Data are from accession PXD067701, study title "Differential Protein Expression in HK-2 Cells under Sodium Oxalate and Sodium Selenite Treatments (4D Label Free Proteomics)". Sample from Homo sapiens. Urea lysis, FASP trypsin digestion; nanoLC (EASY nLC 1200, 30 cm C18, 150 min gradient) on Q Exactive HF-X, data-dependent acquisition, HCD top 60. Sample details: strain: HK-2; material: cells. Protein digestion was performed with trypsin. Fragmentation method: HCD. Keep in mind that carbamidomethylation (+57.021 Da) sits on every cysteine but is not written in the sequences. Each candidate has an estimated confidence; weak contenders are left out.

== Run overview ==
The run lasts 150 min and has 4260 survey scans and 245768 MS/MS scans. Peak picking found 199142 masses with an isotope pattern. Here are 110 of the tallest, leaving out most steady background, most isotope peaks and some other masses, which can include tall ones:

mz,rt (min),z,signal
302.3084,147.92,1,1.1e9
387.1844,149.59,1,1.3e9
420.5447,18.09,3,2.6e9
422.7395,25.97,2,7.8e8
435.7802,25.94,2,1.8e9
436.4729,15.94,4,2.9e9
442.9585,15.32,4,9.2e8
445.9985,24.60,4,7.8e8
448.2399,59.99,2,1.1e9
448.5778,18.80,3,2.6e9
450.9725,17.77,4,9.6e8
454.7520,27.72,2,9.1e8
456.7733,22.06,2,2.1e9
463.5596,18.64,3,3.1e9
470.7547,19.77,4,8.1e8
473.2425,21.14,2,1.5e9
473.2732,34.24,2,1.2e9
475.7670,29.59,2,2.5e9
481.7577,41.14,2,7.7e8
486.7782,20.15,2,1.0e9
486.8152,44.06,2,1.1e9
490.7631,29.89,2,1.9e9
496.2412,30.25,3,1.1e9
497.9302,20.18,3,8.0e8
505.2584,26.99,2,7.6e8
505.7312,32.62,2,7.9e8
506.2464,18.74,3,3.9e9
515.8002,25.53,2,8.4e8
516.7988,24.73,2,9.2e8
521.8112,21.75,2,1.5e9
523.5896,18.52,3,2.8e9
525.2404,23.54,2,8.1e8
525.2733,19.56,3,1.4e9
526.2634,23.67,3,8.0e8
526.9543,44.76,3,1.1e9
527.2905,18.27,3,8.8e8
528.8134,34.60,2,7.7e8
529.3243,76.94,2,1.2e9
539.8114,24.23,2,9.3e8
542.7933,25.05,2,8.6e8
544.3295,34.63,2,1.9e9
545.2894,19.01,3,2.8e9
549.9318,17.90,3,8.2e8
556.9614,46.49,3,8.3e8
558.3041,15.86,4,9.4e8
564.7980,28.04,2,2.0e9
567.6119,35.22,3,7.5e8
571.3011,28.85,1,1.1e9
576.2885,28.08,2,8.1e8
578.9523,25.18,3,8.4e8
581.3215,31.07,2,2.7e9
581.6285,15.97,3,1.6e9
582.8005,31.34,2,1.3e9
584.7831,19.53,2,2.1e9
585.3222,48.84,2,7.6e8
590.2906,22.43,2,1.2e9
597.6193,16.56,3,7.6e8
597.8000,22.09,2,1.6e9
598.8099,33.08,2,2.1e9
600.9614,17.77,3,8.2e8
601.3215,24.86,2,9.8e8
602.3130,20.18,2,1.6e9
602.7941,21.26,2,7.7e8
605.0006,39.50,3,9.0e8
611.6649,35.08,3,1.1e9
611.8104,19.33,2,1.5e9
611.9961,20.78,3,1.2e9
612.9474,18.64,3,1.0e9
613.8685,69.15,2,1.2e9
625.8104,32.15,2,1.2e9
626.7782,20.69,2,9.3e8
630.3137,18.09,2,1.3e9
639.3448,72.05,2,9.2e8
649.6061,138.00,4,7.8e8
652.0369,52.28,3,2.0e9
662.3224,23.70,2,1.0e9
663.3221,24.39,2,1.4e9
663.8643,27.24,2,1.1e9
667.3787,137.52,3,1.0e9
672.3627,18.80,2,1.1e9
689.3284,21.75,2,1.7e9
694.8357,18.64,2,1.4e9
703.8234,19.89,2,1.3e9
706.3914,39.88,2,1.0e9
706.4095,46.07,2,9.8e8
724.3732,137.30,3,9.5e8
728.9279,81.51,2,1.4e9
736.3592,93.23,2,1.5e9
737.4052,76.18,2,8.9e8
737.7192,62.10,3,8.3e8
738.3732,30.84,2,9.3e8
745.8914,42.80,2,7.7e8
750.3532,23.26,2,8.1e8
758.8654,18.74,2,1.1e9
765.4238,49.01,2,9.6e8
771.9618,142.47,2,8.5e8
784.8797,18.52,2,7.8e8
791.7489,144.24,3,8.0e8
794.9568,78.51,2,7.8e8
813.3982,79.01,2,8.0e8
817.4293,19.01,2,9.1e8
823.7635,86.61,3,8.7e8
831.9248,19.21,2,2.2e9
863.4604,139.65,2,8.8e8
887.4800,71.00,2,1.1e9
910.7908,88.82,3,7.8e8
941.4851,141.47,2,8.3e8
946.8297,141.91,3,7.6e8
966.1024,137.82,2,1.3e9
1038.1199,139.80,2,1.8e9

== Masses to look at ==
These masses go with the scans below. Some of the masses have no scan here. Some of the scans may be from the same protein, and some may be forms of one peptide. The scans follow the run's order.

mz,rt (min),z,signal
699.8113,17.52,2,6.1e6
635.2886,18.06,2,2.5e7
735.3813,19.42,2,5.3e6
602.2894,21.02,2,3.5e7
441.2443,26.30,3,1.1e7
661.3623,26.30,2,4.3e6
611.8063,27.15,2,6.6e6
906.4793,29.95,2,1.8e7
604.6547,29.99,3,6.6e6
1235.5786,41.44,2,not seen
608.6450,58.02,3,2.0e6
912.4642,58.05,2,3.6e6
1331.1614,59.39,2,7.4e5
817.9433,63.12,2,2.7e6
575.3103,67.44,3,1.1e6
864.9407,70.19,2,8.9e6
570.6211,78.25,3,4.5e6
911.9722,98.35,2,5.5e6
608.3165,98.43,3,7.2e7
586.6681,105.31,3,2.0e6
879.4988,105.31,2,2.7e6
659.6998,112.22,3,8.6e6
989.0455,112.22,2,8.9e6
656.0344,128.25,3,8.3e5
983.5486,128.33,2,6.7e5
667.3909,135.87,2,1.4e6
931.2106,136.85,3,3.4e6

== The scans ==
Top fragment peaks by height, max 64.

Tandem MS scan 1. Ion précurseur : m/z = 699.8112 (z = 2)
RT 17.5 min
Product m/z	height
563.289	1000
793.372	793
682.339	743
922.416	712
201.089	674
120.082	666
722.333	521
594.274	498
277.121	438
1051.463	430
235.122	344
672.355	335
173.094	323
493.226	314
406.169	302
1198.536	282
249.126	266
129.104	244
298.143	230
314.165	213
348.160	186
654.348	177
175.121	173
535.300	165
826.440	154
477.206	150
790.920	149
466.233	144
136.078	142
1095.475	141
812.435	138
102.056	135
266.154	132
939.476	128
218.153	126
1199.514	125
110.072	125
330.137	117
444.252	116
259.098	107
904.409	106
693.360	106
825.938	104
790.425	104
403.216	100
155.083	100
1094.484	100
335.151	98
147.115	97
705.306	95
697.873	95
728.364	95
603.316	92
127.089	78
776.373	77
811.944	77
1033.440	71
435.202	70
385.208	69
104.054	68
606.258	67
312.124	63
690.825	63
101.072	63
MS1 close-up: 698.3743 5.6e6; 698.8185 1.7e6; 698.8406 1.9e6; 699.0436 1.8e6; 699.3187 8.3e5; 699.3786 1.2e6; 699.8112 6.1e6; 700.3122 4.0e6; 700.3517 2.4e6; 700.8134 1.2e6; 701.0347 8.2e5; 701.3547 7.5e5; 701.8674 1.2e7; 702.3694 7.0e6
Likeliest peptide: AEFEEAQTSACR
Estimated confidence: very strong
From: Ribosome-binding protein 1 (RRBP1, Q9P2E9)
Ions assigned: Q immonium at 101.072, E immonium at 102.056, F immonium at 120.082, a2 at 173.094, y1 at 175.121, b2 at 201.089, internal-EF-CO at 249.126, internal-EE at 259.098, internal-EF at 277.121, internal-EEA-H2O at 312.124, internal-EEA at 330.137, y2 at 335.151, b3 at 348.160, internal-EFE at 406.169, b4 at 477.206, y4 at 493.226, y5 at 594.274, y6-NH3 at 705.306, y6 at 722.333, y7 at 793.372, y8-H2O at 904.409, y8 at 922.416, y9 at 1051.463, y10 at 1198.536

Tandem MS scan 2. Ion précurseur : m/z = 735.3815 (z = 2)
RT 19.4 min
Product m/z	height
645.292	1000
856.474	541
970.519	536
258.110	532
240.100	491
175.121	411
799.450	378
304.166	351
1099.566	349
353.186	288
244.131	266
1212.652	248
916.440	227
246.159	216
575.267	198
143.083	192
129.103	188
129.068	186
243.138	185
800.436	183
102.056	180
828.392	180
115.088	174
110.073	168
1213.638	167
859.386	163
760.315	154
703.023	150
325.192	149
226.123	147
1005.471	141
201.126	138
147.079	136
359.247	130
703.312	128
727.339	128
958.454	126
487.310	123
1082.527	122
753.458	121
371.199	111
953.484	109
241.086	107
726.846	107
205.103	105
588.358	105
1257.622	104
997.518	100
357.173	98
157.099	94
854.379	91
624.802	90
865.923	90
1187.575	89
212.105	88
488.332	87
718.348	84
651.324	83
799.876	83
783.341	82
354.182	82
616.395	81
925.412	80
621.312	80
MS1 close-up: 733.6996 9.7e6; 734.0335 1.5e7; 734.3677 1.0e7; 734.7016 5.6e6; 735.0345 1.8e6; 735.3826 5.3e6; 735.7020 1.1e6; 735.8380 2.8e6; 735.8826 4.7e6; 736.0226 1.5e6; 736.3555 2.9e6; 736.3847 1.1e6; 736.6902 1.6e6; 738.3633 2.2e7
Likeliest peptide: EQLENGPNTQLAR
Estimated confidence: very strong
From: Ribosome-binding protein 1 (RRBP1, Q9P2E9)
Ions assigned: a1 at 102.056, y1 at 175.121, internal-PN at 212.105, b2-H2O at 240.100, b2-NH3 at 241.086, internal-LE at 243.138, y2 at 246.159, b2 at 258.110, b3-H2O at 353.186, y3 at 359.247, b3 at 371.199, y4 at 487.310, y5 at 588.358, y7 at 799.450, y8 at 856.474, y9-NH3 at 953.484, y9 at 970.519, y10-NH3 at 1082.527, y10 at 1099.566, y11 at 1212.652

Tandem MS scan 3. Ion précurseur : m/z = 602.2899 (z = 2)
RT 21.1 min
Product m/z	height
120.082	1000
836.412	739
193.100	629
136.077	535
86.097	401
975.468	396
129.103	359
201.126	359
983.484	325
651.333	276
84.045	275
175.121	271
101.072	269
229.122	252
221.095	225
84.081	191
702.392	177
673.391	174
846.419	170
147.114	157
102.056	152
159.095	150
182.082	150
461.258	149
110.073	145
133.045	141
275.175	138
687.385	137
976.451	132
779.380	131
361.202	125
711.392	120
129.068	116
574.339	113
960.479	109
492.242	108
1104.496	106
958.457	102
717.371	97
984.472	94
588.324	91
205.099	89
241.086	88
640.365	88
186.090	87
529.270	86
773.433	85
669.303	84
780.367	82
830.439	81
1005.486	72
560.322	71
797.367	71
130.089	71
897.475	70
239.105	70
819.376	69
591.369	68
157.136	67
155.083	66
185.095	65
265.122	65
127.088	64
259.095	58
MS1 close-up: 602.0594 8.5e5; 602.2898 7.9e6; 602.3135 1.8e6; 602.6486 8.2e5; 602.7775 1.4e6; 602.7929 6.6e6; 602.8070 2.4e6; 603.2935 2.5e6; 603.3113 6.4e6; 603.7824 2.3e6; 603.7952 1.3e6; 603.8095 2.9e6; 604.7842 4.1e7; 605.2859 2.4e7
Likeliest peptide: VEEEEQVWR
Estimated confidence: strong
From: Ribosome-binding protein 1 (RRBP1, Q9P2E9)
Ions assigned: E-H2O immonium at 84.045, Q immonium at 101.072, E immonium at 102.056, W immonium at 159.095, y1 at 175.121, a2 at 201.126, b2 at 229.122, y2 at 361.202, y4 at 588.324, y5 at 717.371, y6 at 846.419, y7 at 975.468, y8 at 1104.496

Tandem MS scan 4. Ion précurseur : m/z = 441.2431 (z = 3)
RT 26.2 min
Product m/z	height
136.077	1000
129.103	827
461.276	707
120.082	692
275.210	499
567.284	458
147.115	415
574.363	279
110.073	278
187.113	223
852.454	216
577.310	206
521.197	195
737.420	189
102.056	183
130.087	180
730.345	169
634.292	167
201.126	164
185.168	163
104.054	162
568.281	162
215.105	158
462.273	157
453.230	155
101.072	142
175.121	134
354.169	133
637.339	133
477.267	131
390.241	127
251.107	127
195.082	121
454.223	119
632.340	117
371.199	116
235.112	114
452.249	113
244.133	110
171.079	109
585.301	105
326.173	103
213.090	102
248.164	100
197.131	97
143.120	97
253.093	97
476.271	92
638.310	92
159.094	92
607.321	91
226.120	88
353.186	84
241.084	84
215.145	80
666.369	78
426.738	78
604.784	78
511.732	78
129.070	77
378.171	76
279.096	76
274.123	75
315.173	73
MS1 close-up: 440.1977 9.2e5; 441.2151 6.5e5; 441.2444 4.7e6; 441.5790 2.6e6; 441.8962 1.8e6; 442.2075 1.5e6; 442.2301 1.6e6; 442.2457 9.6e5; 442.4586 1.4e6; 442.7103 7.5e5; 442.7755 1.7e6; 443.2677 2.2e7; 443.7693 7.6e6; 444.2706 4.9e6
Likeliest peptide: QEIVDYIADKK
Estimated confidence: very strong
From: Acyl carrier protein, mitochondrial (NDUFAB1, O14561)
Ions assigned: a1 at 101.072, E immonium at 102.056, y1-H2O at 129.103, y1-NH3 at 130.087, Y immonium at 136.077, y1 at 147.115, y3-NH3++ at 187.113, internal-VD at 215.105, b2-NH3 at 241.084, internal-DK at 244.133, y2 at 275.210, internal-ADK at 315.173, b3-H2O at 353.186, b3-NH3 at 354.169, b3 at 371.199, internal-VDY at 378.171, y3 at 390.241, y7++ at 426.738, b4-H2O at 452.249, y4 at 461.276, y8++ at 476.271, b5-H2O at 567.284, y5 at 574.363, b5 at 585.301, b6-H2O at 730.345, y6 at 737.420, y7 at 852.454

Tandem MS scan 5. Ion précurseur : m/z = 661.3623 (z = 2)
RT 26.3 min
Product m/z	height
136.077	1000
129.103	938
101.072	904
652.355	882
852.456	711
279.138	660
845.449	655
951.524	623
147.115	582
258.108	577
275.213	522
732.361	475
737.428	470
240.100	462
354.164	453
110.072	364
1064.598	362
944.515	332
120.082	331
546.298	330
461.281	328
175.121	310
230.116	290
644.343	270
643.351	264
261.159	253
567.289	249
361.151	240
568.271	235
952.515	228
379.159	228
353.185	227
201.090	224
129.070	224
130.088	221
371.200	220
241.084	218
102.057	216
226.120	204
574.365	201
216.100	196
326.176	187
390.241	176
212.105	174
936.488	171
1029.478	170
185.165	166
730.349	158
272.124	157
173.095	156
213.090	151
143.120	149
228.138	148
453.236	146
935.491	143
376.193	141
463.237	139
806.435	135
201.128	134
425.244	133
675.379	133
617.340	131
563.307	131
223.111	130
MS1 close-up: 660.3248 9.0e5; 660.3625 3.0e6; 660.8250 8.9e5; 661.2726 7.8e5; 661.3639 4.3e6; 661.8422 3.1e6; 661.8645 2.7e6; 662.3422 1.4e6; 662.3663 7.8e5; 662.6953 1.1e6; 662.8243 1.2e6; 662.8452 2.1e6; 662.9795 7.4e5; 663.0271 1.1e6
Same neutral mass as scan 4, in a different charge state and at about the same time. Shared peaks include scan 4's b3, y1, y2, y3, y4, y5, y6 and y7.
Likeliest peptide: QEIVDYIADKK
Estimated confidence: very strong
From: Acyl carrier protein, mitochondrial (NDUFAB1, O14561)
Ions assigned: a1 at 101.072, E immonium at 102.057, y1-H2O at 129.103, y1-NH3 at 130.088, Y immonium at 136.077, y1 at 147.115, a2 at 230.116, b2-H2O at 240.100, b2-NH3 at 241.084, b2 at 258.108, y2 at 275.213, b3-H2O at 353.185, b3-NH3 at 354.164, b3 at 371.200, y3 at 390.241, b4-NH3 at 453.236, y4 at 461.281, b5-H2O at 567.289, b5-NH3 at 568.271, y5 at 574.365, precursor-H2O++ at 652.355, b6-H2O at 730.349, y6 at 737.428, y7 at 852.456, y8 at 951.524, b9-H2O at 1029.478, y9 at 1064.598

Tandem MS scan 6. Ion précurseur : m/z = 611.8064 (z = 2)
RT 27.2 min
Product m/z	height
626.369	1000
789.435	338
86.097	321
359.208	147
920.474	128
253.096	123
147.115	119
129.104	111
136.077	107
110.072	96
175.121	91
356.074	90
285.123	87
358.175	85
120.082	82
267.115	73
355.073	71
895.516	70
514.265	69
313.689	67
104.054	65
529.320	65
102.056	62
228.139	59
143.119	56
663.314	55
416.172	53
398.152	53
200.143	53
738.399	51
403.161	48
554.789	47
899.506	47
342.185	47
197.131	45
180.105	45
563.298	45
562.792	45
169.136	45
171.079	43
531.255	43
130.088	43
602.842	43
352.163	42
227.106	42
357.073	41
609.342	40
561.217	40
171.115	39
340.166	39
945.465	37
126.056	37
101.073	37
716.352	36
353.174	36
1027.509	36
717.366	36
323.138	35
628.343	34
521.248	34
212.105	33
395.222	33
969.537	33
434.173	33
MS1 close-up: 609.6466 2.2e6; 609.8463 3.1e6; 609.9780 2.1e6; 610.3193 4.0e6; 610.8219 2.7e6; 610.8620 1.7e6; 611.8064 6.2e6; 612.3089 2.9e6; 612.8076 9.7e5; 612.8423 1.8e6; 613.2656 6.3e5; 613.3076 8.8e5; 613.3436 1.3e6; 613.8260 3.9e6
Likeliest peptide: GGSTMYPGLPSR
Estimated confidence: strong
From: Actin-related protein 2 (ACTR2, P61160)
Ions assigned: L/I immonium at 86.097, M immonium at 104.054, Y immonium at 136.077, internal-GL-CO at 143.119, internal-GL at 171.115, y1 at 175.121, b4-H2O at 285.123, y6++ at 313.689, y3-NH3 at 342.185, y3 at 359.208, y7++ at 395.222, b5 at 434.173, y5 at 529.320, y6-NH3 at 609.342, y6 at 626.369, y7 at 789.435, y8 at 920.474

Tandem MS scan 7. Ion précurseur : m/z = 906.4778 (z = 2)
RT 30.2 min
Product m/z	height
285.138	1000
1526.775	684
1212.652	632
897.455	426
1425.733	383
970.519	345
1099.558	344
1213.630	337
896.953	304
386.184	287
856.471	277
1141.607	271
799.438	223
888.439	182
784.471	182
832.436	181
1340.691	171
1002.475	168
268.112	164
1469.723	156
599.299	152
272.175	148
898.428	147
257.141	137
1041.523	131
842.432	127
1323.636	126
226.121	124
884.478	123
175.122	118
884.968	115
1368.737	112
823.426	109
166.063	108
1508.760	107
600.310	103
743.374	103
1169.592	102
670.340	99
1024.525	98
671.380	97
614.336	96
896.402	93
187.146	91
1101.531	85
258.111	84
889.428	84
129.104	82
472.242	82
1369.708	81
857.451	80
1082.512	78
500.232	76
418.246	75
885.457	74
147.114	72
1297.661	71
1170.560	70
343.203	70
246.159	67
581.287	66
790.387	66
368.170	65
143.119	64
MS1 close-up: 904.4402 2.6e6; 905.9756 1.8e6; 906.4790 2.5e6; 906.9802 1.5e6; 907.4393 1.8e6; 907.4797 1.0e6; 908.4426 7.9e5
Relative to scan 2, the neutral mass is about 342.19 Da heavier. Recurring here: that scan's y1, y2, y7, y8, y9, y10 and y11. Moved by the same mass: that scan's b2 to 600.310 (b5 here).
Likeliest peptide: TLQEQLENGPNTQLAR
Estimated confidence: very strong
From: Ribosome-binding protein 1 (RRBP1, Q9P2E9)
Ions assigned: y1 at 175.122, a2 at 187.146, y2 at 246.159, b3 at 343.203, b4 at 472.242, b5 at 600.310, y14-H2O++ at 790.387, y7 at 799.438, b7 at 842.432, y8 at 856.471, precursor-H2O++ at 897.455, y9 at 970.519, y10-NH3 at 1082.512, y10 at 1099.558, y11 at 1212.652, y12 at 1340.691, y13 at 1469.723

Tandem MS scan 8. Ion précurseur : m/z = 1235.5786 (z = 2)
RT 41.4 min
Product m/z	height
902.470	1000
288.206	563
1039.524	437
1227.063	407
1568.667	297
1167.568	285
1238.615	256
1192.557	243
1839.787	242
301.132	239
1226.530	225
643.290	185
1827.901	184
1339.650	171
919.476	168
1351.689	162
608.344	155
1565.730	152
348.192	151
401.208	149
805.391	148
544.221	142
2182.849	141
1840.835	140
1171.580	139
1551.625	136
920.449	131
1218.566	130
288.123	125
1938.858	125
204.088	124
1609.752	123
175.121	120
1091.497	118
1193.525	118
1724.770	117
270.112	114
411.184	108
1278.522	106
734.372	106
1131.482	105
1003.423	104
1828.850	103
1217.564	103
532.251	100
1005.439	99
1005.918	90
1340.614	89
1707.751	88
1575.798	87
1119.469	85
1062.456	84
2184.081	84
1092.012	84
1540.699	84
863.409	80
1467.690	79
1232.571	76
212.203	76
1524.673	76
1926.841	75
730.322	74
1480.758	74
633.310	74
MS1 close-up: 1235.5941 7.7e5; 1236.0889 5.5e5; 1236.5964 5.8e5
Likeliest peptide: HYQDVSCLQFTGDSSHFISGGK
Estimated confidence: very strong
From: WD repeat-containing protein 18 (WDR18, Q9BV38)
Ions assigned: b2 at 301.132, y4 at 348.192, b3-H2O at 411.184, b4 at 544.221, y6 at 608.344, b5 at 643.290, b6 at 730.322, y9 at 919.476, b8 at 1003.423, b17++ at 1005.439, y11 at 1091.497, b9 at 1131.482, y12 at 1192.557, precursor-H2O++ at 1226.530, precursor-NH3++ at 1227.063, y13 at 1339.650, y14 at 1467.690, b13 at 1551.625, b15-H2O at 1707.751

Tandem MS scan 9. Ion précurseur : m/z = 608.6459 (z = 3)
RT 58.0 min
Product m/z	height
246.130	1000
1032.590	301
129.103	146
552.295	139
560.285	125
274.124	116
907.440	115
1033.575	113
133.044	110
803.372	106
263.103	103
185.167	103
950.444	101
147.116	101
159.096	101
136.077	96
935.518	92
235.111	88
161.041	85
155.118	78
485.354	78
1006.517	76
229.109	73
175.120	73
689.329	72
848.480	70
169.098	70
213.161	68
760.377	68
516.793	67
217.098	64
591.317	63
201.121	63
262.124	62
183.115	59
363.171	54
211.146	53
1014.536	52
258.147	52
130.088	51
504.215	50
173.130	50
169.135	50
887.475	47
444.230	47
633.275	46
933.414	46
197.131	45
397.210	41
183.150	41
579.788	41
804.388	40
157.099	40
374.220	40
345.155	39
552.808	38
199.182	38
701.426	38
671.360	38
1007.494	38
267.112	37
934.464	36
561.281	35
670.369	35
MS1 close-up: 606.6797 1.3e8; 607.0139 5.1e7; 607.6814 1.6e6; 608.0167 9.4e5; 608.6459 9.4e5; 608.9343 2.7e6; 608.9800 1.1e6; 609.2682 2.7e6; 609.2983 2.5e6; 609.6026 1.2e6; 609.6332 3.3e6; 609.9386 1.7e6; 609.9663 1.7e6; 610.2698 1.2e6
Likeliest peptide: LVSTVGSMVFNEGEAQR
Estimated confidence: strong
From: Ribosome-binding protein 1 (RRBP1, Q9P2E9)
Ions assigned: y1 at 175.120, a2 at 185.167, b2 at 213.161, y3 at 374.220, y5 at 560.285, y6 at 689.329, y7 at 803.372, y8-NH3 at 933.414, y8 at 950.444

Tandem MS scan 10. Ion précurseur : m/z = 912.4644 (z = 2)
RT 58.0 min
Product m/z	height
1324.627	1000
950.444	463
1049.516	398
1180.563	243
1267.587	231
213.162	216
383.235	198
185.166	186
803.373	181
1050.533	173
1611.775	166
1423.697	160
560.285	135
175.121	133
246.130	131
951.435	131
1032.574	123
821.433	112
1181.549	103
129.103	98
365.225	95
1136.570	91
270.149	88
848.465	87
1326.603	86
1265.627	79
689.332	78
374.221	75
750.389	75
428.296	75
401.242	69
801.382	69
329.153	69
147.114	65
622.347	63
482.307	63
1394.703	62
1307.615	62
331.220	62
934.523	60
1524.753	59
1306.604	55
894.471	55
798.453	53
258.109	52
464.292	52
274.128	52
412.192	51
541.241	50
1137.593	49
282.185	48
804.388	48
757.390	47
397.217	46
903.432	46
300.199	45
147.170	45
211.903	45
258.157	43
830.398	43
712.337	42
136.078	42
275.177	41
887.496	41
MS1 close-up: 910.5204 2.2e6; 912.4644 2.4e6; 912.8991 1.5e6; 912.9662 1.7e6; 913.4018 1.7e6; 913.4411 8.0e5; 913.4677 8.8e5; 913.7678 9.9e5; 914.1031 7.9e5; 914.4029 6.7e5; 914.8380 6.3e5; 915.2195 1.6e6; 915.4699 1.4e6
Same neutral mass as scan 9, at another charge and at about the same time. Shared peaks include scan 9's b2, y1, y3, y5, y6, y7 and y8.
Likeliest peptide: LVSTVGSMVFNEGEAQR
Estimated confidence: very strong
From: Ribosome-binding protein 1 (RRBP1, Q9P2E9)
Ions assigned: y1 at 175.121, a2 at 185.166, b2 at 213.162, b3-H2O at 282.185, b3 at 300.199, y3 at 374.221, b4-H2O at 383.235, b4 at 401.242, b5-H2O at 482.307, y5 at 560.285, y6 at 689.332, y13++ at 712.337, b8-H2O at 757.390, y7 at 803.373, y8 at 950.444, y9 at 1049.516, y10 at 1180.563, y11 at 1267.587, y12-H2O at 1306.604, y12-H2O 13C at 1307.615, y12 at 1324.627, y13 at 1423.697, y14 at 1524.753, y15 at 1611.775

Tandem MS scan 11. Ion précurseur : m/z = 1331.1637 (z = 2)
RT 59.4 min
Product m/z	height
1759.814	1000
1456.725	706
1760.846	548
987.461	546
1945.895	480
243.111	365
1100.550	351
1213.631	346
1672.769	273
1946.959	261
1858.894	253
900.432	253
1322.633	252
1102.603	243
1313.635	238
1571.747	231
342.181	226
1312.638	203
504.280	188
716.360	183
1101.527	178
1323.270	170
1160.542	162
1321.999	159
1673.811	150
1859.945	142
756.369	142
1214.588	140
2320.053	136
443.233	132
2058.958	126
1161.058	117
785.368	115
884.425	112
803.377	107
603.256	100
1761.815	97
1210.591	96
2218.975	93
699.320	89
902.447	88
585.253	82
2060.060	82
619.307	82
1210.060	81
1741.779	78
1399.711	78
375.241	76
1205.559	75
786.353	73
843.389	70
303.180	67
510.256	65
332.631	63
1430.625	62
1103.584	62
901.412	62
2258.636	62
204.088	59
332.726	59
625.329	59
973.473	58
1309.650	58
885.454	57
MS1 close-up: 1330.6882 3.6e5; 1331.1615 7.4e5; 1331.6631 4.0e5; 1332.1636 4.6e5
Likeliest peptide: NQVTCLSVSTDGSVLLSGSHDETVR
Estimated confidence: very strong
From: WD repeat-containing protein 18 (WDR18, Q9BV38)
Ions assigned: b2 at 243.111, b3 at 342.181, y3 at 375.241, b4 at 443.233, y4 at 504.280, b5-H2O at 585.253, b5 at 603.256, y5 at 619.307, b6-NH3 at 699.320, y6 at 756.369, b7-H2O at 785.368, b7-NH3 at 786.353, b7 at 803.377, y7 at 843.389, b8-H2O at 884.425, y8 at 900.432, b8 at 902.447, y19++ at 973.473, y9 at 987.461, y10 at 1100.550, y21-NH3++ at 1101.527, y22++ at 1160.542, b11 at 1205.559, y11 at 1213.631, precursor-NH3++ at 1322.633, y13 at 1399.711, y14 at 1456.725, y15 at 1571.747, y17 at 1759.814, y18 at 1858.894

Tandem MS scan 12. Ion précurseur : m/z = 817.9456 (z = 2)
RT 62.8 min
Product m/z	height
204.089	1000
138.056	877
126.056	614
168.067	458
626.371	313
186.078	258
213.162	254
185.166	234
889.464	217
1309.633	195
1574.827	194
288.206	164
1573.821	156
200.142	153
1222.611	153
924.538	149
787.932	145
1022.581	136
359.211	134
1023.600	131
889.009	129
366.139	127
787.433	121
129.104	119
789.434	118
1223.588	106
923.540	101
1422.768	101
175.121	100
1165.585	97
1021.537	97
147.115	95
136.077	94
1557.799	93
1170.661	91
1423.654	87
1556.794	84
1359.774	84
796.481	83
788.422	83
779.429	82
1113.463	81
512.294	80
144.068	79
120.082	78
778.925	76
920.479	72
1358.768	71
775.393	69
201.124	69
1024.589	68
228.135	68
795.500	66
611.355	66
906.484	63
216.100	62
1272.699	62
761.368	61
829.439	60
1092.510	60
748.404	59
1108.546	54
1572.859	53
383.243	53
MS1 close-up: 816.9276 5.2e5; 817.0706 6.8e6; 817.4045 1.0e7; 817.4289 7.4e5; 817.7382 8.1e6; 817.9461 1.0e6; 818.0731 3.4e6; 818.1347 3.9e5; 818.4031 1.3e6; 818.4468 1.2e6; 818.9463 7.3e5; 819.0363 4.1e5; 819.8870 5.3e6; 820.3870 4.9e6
Relative to scan 6, the neutral mass is about 412.28 Da heavier. The peaks in common include scan 6's y1, y3, y6, y7 and y8.
Likeliest peptide: IVLSGGSTMYPGLPSR
Estimated confidence: very strong
From: Actin-related protein 2 (ACTR2, P61160)
Ions assigned: Y immonium at 136.077, y1 at 175.121, a2 at 185.166, b2 at 213.162, y3 at 359.211, y5-NH3 at 512.294, y6 at 626.371, y7 at 789.434, y8 at 920.479, y9 at 1021.537, y10 at 1108.546, y11 at 1165.585, y12 at 1222.611, y13 at 1309.633

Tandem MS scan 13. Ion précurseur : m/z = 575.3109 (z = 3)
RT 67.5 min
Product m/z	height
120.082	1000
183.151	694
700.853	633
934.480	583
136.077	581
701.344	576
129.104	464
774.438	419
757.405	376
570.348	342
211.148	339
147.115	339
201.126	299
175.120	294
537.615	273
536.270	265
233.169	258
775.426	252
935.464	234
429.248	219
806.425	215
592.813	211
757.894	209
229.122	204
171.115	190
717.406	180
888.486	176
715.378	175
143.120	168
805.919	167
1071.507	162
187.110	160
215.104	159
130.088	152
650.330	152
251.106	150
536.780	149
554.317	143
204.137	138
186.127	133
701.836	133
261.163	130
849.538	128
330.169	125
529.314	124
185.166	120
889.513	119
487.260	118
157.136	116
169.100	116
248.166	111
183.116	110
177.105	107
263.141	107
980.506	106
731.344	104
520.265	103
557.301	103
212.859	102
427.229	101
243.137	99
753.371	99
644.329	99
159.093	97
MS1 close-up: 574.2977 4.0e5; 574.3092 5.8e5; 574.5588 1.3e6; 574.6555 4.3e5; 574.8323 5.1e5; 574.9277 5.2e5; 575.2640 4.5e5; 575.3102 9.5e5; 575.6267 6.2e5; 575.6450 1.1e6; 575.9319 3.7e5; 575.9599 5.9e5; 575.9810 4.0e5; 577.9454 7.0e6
Likeliest peptide: LPITDLHCGFGGPLAR
Estimated confidence: very strong
From: WD repeat-containing protein 18 (WDR18, Q9BV38)
Ions assigned: F immonium at 120.082, y1 at 175.120, a2 at 183.151, b2 at 211.148, internal-ITD at 330.169, internal-PITD at 427.229, y10++ at 536.270, y15+++ at 537.615, y6 at 570.348, y11++ at 592.813, y12++ at 650.330, y13++ at 700.853, y7 at 717.406, y8-NH3 at 757.405, y8 at 774.438, y15++ at 805.919, y15++ 13C at 806.425, y9 at 934.480

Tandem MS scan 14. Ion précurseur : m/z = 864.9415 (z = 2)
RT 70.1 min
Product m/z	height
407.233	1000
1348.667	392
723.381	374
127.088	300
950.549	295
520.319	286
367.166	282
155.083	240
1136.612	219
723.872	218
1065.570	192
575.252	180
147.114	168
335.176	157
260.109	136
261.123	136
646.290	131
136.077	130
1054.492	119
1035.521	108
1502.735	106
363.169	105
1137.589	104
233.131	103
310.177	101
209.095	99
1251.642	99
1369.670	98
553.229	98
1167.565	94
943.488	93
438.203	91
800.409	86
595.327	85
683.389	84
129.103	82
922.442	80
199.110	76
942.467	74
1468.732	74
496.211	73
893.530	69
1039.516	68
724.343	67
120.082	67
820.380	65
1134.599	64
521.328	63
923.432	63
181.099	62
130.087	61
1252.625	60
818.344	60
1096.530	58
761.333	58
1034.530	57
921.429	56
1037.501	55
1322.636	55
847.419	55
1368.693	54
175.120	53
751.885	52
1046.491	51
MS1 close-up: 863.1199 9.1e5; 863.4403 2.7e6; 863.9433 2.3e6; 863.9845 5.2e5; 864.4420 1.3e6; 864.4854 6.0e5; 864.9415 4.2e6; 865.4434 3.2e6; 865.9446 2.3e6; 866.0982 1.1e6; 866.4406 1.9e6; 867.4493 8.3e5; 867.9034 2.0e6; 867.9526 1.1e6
Likeliest peptide: EPGPPDADGPLYLPYK
Estimated confidence: very strong
From: Ribosome-binding protein 1 (RRBP1, Q9P2E9)
Ions assigned: internal-PG-CO at 127.088, y1-H2O at 129.103, y1-NH3 at 130.087, Y immonium at 136.077, y1 at 147.114, internal-PG at 155.083, a2 at 199.110, b2-H2O at 209.095, y2 at 310.177, b4-H2O at 363.169, internal-GPPD at 367.166, y3 at 407.233, internal-PPDAD at 496.211, y4 at 520.319, internal-PPDADG at 553.229, b6-H2O at 575.252, b7-H2O at 646.290, y5 at 683.389, y13++ at 723.381, y14++ at 751.885, b8-H2O at 761.333, y15++ at 800.409, b9-H2O at 818.344, y7 at 893.530, y8 at 950.549, b11 at 1046.491, y9 at 1065.570, y10 at 1136.612, y11 at 1251.642, b13 at 1322.636, y12 at 1348.667, y14 at 1502.735

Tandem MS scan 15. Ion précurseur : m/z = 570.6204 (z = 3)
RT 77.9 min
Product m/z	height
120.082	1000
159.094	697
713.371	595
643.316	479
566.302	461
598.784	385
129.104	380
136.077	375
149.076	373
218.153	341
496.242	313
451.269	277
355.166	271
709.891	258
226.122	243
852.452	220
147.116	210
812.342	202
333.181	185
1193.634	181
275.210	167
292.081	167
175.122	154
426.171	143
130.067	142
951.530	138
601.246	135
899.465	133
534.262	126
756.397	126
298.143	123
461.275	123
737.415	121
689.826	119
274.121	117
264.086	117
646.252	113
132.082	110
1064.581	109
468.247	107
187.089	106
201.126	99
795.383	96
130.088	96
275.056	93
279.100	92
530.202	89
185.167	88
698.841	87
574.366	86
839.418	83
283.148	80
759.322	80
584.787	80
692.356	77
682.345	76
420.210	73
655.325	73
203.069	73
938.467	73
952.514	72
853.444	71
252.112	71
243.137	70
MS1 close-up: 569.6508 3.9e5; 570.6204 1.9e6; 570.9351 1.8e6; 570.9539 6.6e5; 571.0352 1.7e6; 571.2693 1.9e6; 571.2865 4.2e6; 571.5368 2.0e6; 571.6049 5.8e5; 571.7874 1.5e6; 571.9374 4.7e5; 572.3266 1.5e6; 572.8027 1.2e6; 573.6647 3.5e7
Against scan 5, this peptide measures about 388.13 Da heavier. Shared peaks include that scan's y1, y2, y4, y5, y6, y7, y8 and y9. Shifted by that mass: that scan's b3 to 759.322 (b6 here).
Likeliest peptide: MCPQEIVDYIADKK
Estimated confidence: very strong
From: Acyl carrier protein, mitochondrial (NDUFAB1, O14561)
Ions assigned: y1-H2O at 129.104, y1-NH3 at 130.088, Y immonium at 136.077, y1 at 147.116, a2 at 264.086, y2 at 275.210, b2 at 292.081, y4 at 461.275, y5 at 574.366, y12++ at 709.891, y6 at 737.415, b6 at 759.322, y7 at 852.452, y8 at 951.530, y9 at 1064.581, y10 at 1193.634

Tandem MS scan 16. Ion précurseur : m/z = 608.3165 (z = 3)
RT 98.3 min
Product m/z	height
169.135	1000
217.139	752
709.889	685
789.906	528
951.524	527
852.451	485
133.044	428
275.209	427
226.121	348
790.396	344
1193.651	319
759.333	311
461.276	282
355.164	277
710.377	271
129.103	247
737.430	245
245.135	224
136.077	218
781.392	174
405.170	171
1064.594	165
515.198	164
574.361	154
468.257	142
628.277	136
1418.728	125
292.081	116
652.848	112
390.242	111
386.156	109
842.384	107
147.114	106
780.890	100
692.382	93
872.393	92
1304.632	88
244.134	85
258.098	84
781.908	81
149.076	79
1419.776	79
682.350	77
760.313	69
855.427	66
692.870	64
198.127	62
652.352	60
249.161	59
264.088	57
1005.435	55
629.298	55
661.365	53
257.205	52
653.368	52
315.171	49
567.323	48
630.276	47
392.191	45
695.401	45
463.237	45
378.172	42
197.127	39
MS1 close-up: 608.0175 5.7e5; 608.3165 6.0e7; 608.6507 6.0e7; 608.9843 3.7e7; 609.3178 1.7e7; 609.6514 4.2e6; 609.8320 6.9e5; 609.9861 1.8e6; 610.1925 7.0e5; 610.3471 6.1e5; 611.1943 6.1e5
Against scan 15, the neutral mass is about 113.09 Da heavier. The peaks in common include scan 15's y4, y5, y6, y7, y8, y9, y10 and y12++. Moved by the same mass: scan 15's b2 to 405.170 (b3 here), b6 to 872.393 (b7 here).
Likeliest peptide: LMCPQEIVDYIADKK
Estimated confidence: very strong
From: Acyl carrier protein, mitochondrial (NDUFAB1, O14561)
Ions assigned: y1-H2O at 129.103, C(cam) immonium at 133.044, Y immonium at 136.077, y1 at 147.114, internal-PQ-CO at 198.127, a2 at 217.139, internal-PQ at 226.121, b2 at 245.135, internal-MC-CO at 264.088, y2 at 275.209, internal-MC at 292.081, internal-ADK at 315.171, internal-PQE at 355.164, internal-VDY at 378.172, internal-CPQ at 386.156, y3 at 390.242, b3 at 405.170, y4 at 461.276, internal-CPQE at 515.198, internal-PQEIV at 567.323, y5 at 574.361, b5 at 630.276, y11-H2O++ at 652.352, y11-NH3++ at 652.848, y11++ at 661.365, internal-PQEIVD at 682.350, y12++ at 709.889, y6 at 737.430, b6 at 759.333, y13-H2O++ at 780.890, y13-NH3++ at 781.392, y13++ at 789.906, y7 at 852.451, y14++ at 855.427, b7 at 872.393, y8 at 951.524, y9 at 1064.594, y10 at 1193.651, y12 at 1418.728

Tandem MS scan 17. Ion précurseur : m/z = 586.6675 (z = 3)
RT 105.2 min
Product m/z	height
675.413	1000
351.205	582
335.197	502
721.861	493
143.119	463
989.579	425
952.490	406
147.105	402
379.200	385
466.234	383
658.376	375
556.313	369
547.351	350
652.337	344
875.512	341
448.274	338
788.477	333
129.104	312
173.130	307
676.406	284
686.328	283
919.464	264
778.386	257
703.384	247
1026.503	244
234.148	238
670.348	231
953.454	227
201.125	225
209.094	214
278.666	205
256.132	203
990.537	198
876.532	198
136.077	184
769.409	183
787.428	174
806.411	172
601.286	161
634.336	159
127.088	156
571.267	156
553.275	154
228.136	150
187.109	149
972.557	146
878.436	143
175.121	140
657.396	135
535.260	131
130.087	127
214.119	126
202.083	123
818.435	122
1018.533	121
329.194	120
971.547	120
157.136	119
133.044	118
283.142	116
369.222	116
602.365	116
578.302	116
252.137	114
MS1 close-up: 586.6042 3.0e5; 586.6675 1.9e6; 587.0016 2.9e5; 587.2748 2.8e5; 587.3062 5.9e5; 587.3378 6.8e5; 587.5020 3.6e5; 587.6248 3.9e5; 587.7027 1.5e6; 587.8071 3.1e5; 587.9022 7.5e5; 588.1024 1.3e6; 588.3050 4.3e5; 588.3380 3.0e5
Likeliest peptide: EPAVSSVVNSIQVLTSK
Estimated confidence: very strong
From: Ribosome-binding protein 1 (RRBP1, Q9P2E9)
Ions assigned: y1-H2O at 129.104, y1-NH3 at 130.087, internal-SI-CO at 173.130, internal-VS at 187.109, internal-SI at 201.125, internal-NS at 202.083, b2-H2O at 209.094, internal-VN at 214.119, internal-QV at 228.136, y2 at 234.148, y6-H2O++ at 329.194, y3 at 335.197, b4-H2O at 379.200, y4 at 448.274, b5-H2O at 466.234, y5 at 547.351, b6-H2O at 553.275, b6 at 571.267, b7-H2O at 652.337, y6-H2O at 657.396, y6-NH3 at 658.376, b7 at 670.348, y6 at 675.413, b8 at 769.409, y7 at 788.477, y8 at 875.512, b10-H2O at 952.490, b10-NH3 at 953.454, y9-H2O at 971.547, y9-NH3 at 972.557, y9 at 989.579

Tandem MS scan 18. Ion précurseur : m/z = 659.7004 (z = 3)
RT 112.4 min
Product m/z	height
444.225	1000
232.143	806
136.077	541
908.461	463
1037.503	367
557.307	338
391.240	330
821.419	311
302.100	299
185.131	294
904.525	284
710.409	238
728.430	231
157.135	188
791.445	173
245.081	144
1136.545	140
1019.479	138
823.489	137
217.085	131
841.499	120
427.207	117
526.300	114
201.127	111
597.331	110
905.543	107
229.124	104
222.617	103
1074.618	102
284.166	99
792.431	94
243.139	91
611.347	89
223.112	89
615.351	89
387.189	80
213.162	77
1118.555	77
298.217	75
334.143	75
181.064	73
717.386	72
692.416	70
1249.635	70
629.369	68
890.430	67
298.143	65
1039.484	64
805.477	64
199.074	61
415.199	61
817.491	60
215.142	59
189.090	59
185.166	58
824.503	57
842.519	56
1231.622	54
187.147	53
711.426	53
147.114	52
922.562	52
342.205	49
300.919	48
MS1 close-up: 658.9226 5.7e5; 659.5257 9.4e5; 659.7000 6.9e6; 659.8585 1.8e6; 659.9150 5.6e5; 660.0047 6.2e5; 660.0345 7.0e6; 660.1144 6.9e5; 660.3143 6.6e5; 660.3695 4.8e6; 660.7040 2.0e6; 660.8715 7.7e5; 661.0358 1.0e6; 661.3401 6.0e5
Likeliest peptide: LALETTVLVESYTLPDGR
Estimated confidence: very strong
From: Actin-related protein 2 (ACTR2, P61160)
Ions assigned: Y immonium at 136.077, a2 at 157.135, b2 at 185.131, internal-VL-CO at 185.166, internal-TL-CO at 187.147, internal-ES-CO at 189.090, internal-ES-H2O at 199.074, internal-TV at 201.127, internal-VL at 213.162, internal-TL at 215.142, internal-ES at 217.085, y4++ at 222.617, y2 at 232.143, internal-LE at 243.139, b3 at 298.217, internal-LVE at 342.205, y4 at 444.225, y5 at 557.307, b6-H2O at 611.347, b6 at 629.369, b7-H2O at 710.409, b7 at 728.430, y7 at 821.419, b8-H2O at 823.489, b8 at 841.499, y8-H2O at 890.430, y8 at 908.461, b9-H2O at 922.562, y9-H2O at 1019.479, y9 at 1037.503, y10-H2O at 1118.555, y10 at 1136.545, y11-H2O at 1231.622, y11 at 1249.635

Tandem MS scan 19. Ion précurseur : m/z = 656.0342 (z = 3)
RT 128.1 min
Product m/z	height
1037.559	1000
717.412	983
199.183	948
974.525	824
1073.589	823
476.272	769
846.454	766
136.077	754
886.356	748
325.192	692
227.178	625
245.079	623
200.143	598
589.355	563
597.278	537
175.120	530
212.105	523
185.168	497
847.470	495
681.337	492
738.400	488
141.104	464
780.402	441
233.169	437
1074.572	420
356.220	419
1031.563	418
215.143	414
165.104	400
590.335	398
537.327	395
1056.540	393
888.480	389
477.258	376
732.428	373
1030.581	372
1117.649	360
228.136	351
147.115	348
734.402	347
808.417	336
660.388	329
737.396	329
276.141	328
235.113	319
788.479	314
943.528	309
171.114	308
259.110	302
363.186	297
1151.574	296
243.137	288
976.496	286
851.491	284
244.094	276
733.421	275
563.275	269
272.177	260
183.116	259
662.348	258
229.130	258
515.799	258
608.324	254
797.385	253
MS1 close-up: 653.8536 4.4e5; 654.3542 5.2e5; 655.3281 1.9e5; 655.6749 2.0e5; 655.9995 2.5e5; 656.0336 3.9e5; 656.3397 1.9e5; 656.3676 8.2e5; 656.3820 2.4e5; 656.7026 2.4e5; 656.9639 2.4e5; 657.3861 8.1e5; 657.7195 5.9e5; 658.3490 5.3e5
Likeliest peptide: VLPNLPCVVQEGAIVMAR
Estimated confidence: strong
From: Pyrroline-5-carboxylate reductase 3 (PYCR3, Q53H96)
Ions assigned: y1 at 175.120, a2 at 185.168, y2-NH3 at 229.130, internal-LPN at 325.192, y4 at 476.272, y5 at 589.355, y6 at 660.388, y7 at 717.412, y8 at 846.454, y9 at 974.525, y10-NH3 at 1056.540, y10 at 1073.589

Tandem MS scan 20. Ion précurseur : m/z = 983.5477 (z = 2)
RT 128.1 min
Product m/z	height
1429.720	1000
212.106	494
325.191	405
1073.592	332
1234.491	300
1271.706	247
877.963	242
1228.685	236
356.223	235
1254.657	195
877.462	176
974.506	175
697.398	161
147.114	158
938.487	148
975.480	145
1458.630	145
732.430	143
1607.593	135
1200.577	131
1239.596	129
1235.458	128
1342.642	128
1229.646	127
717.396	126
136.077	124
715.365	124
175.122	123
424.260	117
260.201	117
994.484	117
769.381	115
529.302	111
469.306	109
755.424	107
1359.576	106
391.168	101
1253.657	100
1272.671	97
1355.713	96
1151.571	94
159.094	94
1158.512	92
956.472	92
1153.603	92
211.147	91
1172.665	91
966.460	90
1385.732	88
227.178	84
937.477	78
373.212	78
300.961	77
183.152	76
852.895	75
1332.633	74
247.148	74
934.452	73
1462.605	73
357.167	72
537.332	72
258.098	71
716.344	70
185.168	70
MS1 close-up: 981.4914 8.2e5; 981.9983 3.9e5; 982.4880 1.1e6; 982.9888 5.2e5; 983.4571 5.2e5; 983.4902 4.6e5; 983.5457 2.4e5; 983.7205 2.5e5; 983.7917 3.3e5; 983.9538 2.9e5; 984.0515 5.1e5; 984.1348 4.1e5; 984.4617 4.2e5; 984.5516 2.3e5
The same neutral mass as scan 19, at another charge and at about the same time. The peaks in common include scan 19's y1, y7, y9 and y10.
Likeliest peptide: VLPNLPCVVQEGAIVMAR
Estimated confidence: strong
From: Pyrroline-5-carboxylate reductase 3 (PYCR3, Q53H96)
Ions assigned: y1 at 175.122, a2 at 185.168, b4 at 424.260, b5 at 537.332, y13++ at 715.365, y7 at 717.396, y16++ at 877.462, y16++ 13C at 877.963, y9 at 974.506, y10 at 1073.592, y11 at 1172.665, y13 at 1429.720

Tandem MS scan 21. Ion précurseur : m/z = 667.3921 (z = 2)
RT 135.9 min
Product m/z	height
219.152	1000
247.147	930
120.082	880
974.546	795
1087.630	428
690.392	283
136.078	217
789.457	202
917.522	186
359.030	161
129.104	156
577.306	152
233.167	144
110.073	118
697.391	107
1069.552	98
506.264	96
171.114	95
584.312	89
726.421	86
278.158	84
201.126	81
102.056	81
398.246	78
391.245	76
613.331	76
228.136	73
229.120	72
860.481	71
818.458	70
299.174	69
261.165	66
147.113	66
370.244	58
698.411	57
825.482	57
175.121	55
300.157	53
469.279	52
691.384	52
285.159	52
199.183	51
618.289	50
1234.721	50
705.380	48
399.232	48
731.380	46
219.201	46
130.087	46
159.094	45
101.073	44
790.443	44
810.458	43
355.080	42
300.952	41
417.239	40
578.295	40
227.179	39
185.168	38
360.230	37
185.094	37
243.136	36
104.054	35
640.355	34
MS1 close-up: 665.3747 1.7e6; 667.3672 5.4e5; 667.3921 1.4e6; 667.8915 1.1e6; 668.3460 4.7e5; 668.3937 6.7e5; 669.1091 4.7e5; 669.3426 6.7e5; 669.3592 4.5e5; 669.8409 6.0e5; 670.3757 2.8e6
Likeliest peptide: VFLGGAVLADIMK
Estimated confidence: very strong
From: Actin-related protein 2 (ACTR2, P61160)
Ions assigned: M immonium at 104.054, F immonium at 120.082, y1-H2O at 129.104, y1-NH3 at 130.087, y1 at 147.113, internal-LG at 171.114, internal-DI-CO at 201.126, a2 at 219.152, internal-LGG at 228.136, internal-DI at 229.120, b2 at 247.147, y2 at 278.158, internal-GGAV at 285.159, internal-LGGA at 299.174, internal-LAD at 300.157, b3 at 360.230, y3 at 391.245, b4-H2O at 399.232, y4 at 506.264, y5 at 577.306, y6 at 690.392, y7 at 789.457, y8 at 860.481, y9 at 917.522, y10 at 974.546, y11 at 1087.630, y12 at 1234.721

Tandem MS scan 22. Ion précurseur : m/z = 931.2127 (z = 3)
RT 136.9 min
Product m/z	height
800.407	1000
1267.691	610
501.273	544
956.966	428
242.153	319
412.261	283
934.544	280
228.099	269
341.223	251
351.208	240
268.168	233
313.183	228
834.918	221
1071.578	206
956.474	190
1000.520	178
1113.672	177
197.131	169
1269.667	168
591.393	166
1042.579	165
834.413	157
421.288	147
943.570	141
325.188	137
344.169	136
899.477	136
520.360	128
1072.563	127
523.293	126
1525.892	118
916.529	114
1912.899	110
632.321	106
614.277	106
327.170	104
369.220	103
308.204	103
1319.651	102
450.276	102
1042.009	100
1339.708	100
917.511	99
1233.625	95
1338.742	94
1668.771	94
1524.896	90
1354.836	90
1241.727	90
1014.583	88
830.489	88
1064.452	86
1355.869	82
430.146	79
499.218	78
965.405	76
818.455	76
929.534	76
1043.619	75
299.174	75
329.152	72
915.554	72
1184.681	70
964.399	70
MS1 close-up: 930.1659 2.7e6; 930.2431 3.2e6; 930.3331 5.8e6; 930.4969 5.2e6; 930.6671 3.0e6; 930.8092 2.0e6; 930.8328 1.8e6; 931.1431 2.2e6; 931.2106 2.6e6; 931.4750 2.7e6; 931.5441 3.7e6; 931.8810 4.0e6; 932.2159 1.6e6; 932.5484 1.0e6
Likeliest peptide: AVAVAPTPVQPPIIVAPVATVPAMPQEK
Estimated confidence: strong
From: Ribosome-binding protein 1 (RRBP1, Q9P2E9)
Ions assigned: b3 at 242.153, internal-VAP at 268.168, internal-PPI at 308.204, b4 at 341.223, internal-VAPT at 369.220, b5 at 412.261, internal-PPII at 421.288, y4 at 501.273, internal-PTPVQ at 523.293, internal-PPIIVA at 591.393, y5 at 632.321, y7 at 800.407, y8 at 899.477, b10-H2O at 916.529, b10-NH3 at 917.511, y18++ at 929.534, b10 at 934.544, y9 at 1000.520, b11-NH3 at 1014.583, y10 at 1071.578, b13 at 1241.727, y12 at 1267.691, y13 at 1338.742, b14 at 1354.836

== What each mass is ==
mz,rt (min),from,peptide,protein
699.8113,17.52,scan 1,AEFEEAQTSACR,RRBP1
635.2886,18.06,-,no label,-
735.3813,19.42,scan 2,EQLENGPNTQLAR,RRBP1
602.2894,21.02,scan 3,VEEEEQVWR,RRBP1
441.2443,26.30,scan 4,QEIVDYIADKK,NDUFAB1
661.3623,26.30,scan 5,QEIVDYIADKK,NDUFAB1
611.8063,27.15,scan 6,GGSTMYPGLPSR,ACTR2
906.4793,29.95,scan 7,TLQEQLENGPNTQLAR,RRBP1
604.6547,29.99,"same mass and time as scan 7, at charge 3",TLQEQLENGPNTQLAR,RRBP1
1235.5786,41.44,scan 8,HYQDVSCLQFTGDSSHFISGGK,WDR18
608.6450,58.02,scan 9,LVSTVGSMVFNEGEAQR,RRBP1
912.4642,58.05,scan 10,LVSTVGSMVFNEGEAQR,RRBP1
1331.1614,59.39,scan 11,NQVTCLSVSTDGSVLLSGSHDETVR,WDR18
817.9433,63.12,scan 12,IVLSGGSTMYPGLPSR,ACTR2
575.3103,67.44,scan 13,LPITDLHCGFGGPLAR,WDR18
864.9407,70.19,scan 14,EPGPPDADGPLYLPYK,RRBP1
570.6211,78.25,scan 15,MCPQEIVDYIADKK,NDUFAB1
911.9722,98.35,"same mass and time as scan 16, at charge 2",LMCPQEIVDYIADKK,NDUFAB1
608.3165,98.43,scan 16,LMCPQEIVDYIADKK,NDUFAB1
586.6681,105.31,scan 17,EPAVSSVVNSIQVLTSK,RRBP1
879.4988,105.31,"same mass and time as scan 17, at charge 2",EPAVSSVVNSIQVLTSK,RRBP1
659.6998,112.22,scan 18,LALETTVLVESYTLPDGR,ACTR2
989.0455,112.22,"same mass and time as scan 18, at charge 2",LALETTVLVESYTLPDGR,ACTR2
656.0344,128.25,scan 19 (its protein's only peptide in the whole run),VLPNLPCVVQEGAIVMAR,PYCR3 (rests on one peptide)
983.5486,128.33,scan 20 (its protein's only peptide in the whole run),VLPNLPCVVQEGAIVMAR,PYCR3 (rests on one peptide)
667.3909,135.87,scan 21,VFLGGAVLADIMK,ACTR2
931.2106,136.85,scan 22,AVAVAPTPVQPPIIVAPVATVPAMPQEK,RRBP1

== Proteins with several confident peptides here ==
- Scans 1, 2, 3, 7, 9, 10, 14, 17 and 22: 8 peptides of Ribosome-binding protein 1 (RRBP1, Q9P2E9). These scans cover residues 104-131, 150-166, 636-651, 653-669, 782-797, 1149-1157 and 1313-1324 of its 1410 residues.
- Scans 4, 5, 15 and 16: 3 peptides of Acyl carrier protein, mitochondrial (NDUFAB1, O14561). These scans cover residues 138-152 of its 156 residues.
- Scans 6, 12, 18 and 21: 4 peptides of Actin-related protein 2 (ACTR2, P61160). These scans cover residues 233-250, 301-316 and 354-366 of its 394 residues.
- Scans 8, 11 and 13: 3 peptides of WD repeat-containing protein 18 (WDR18, Q9BV38). These scans cover residues 120-141, 173-188 and 270-294 of its 432 residues.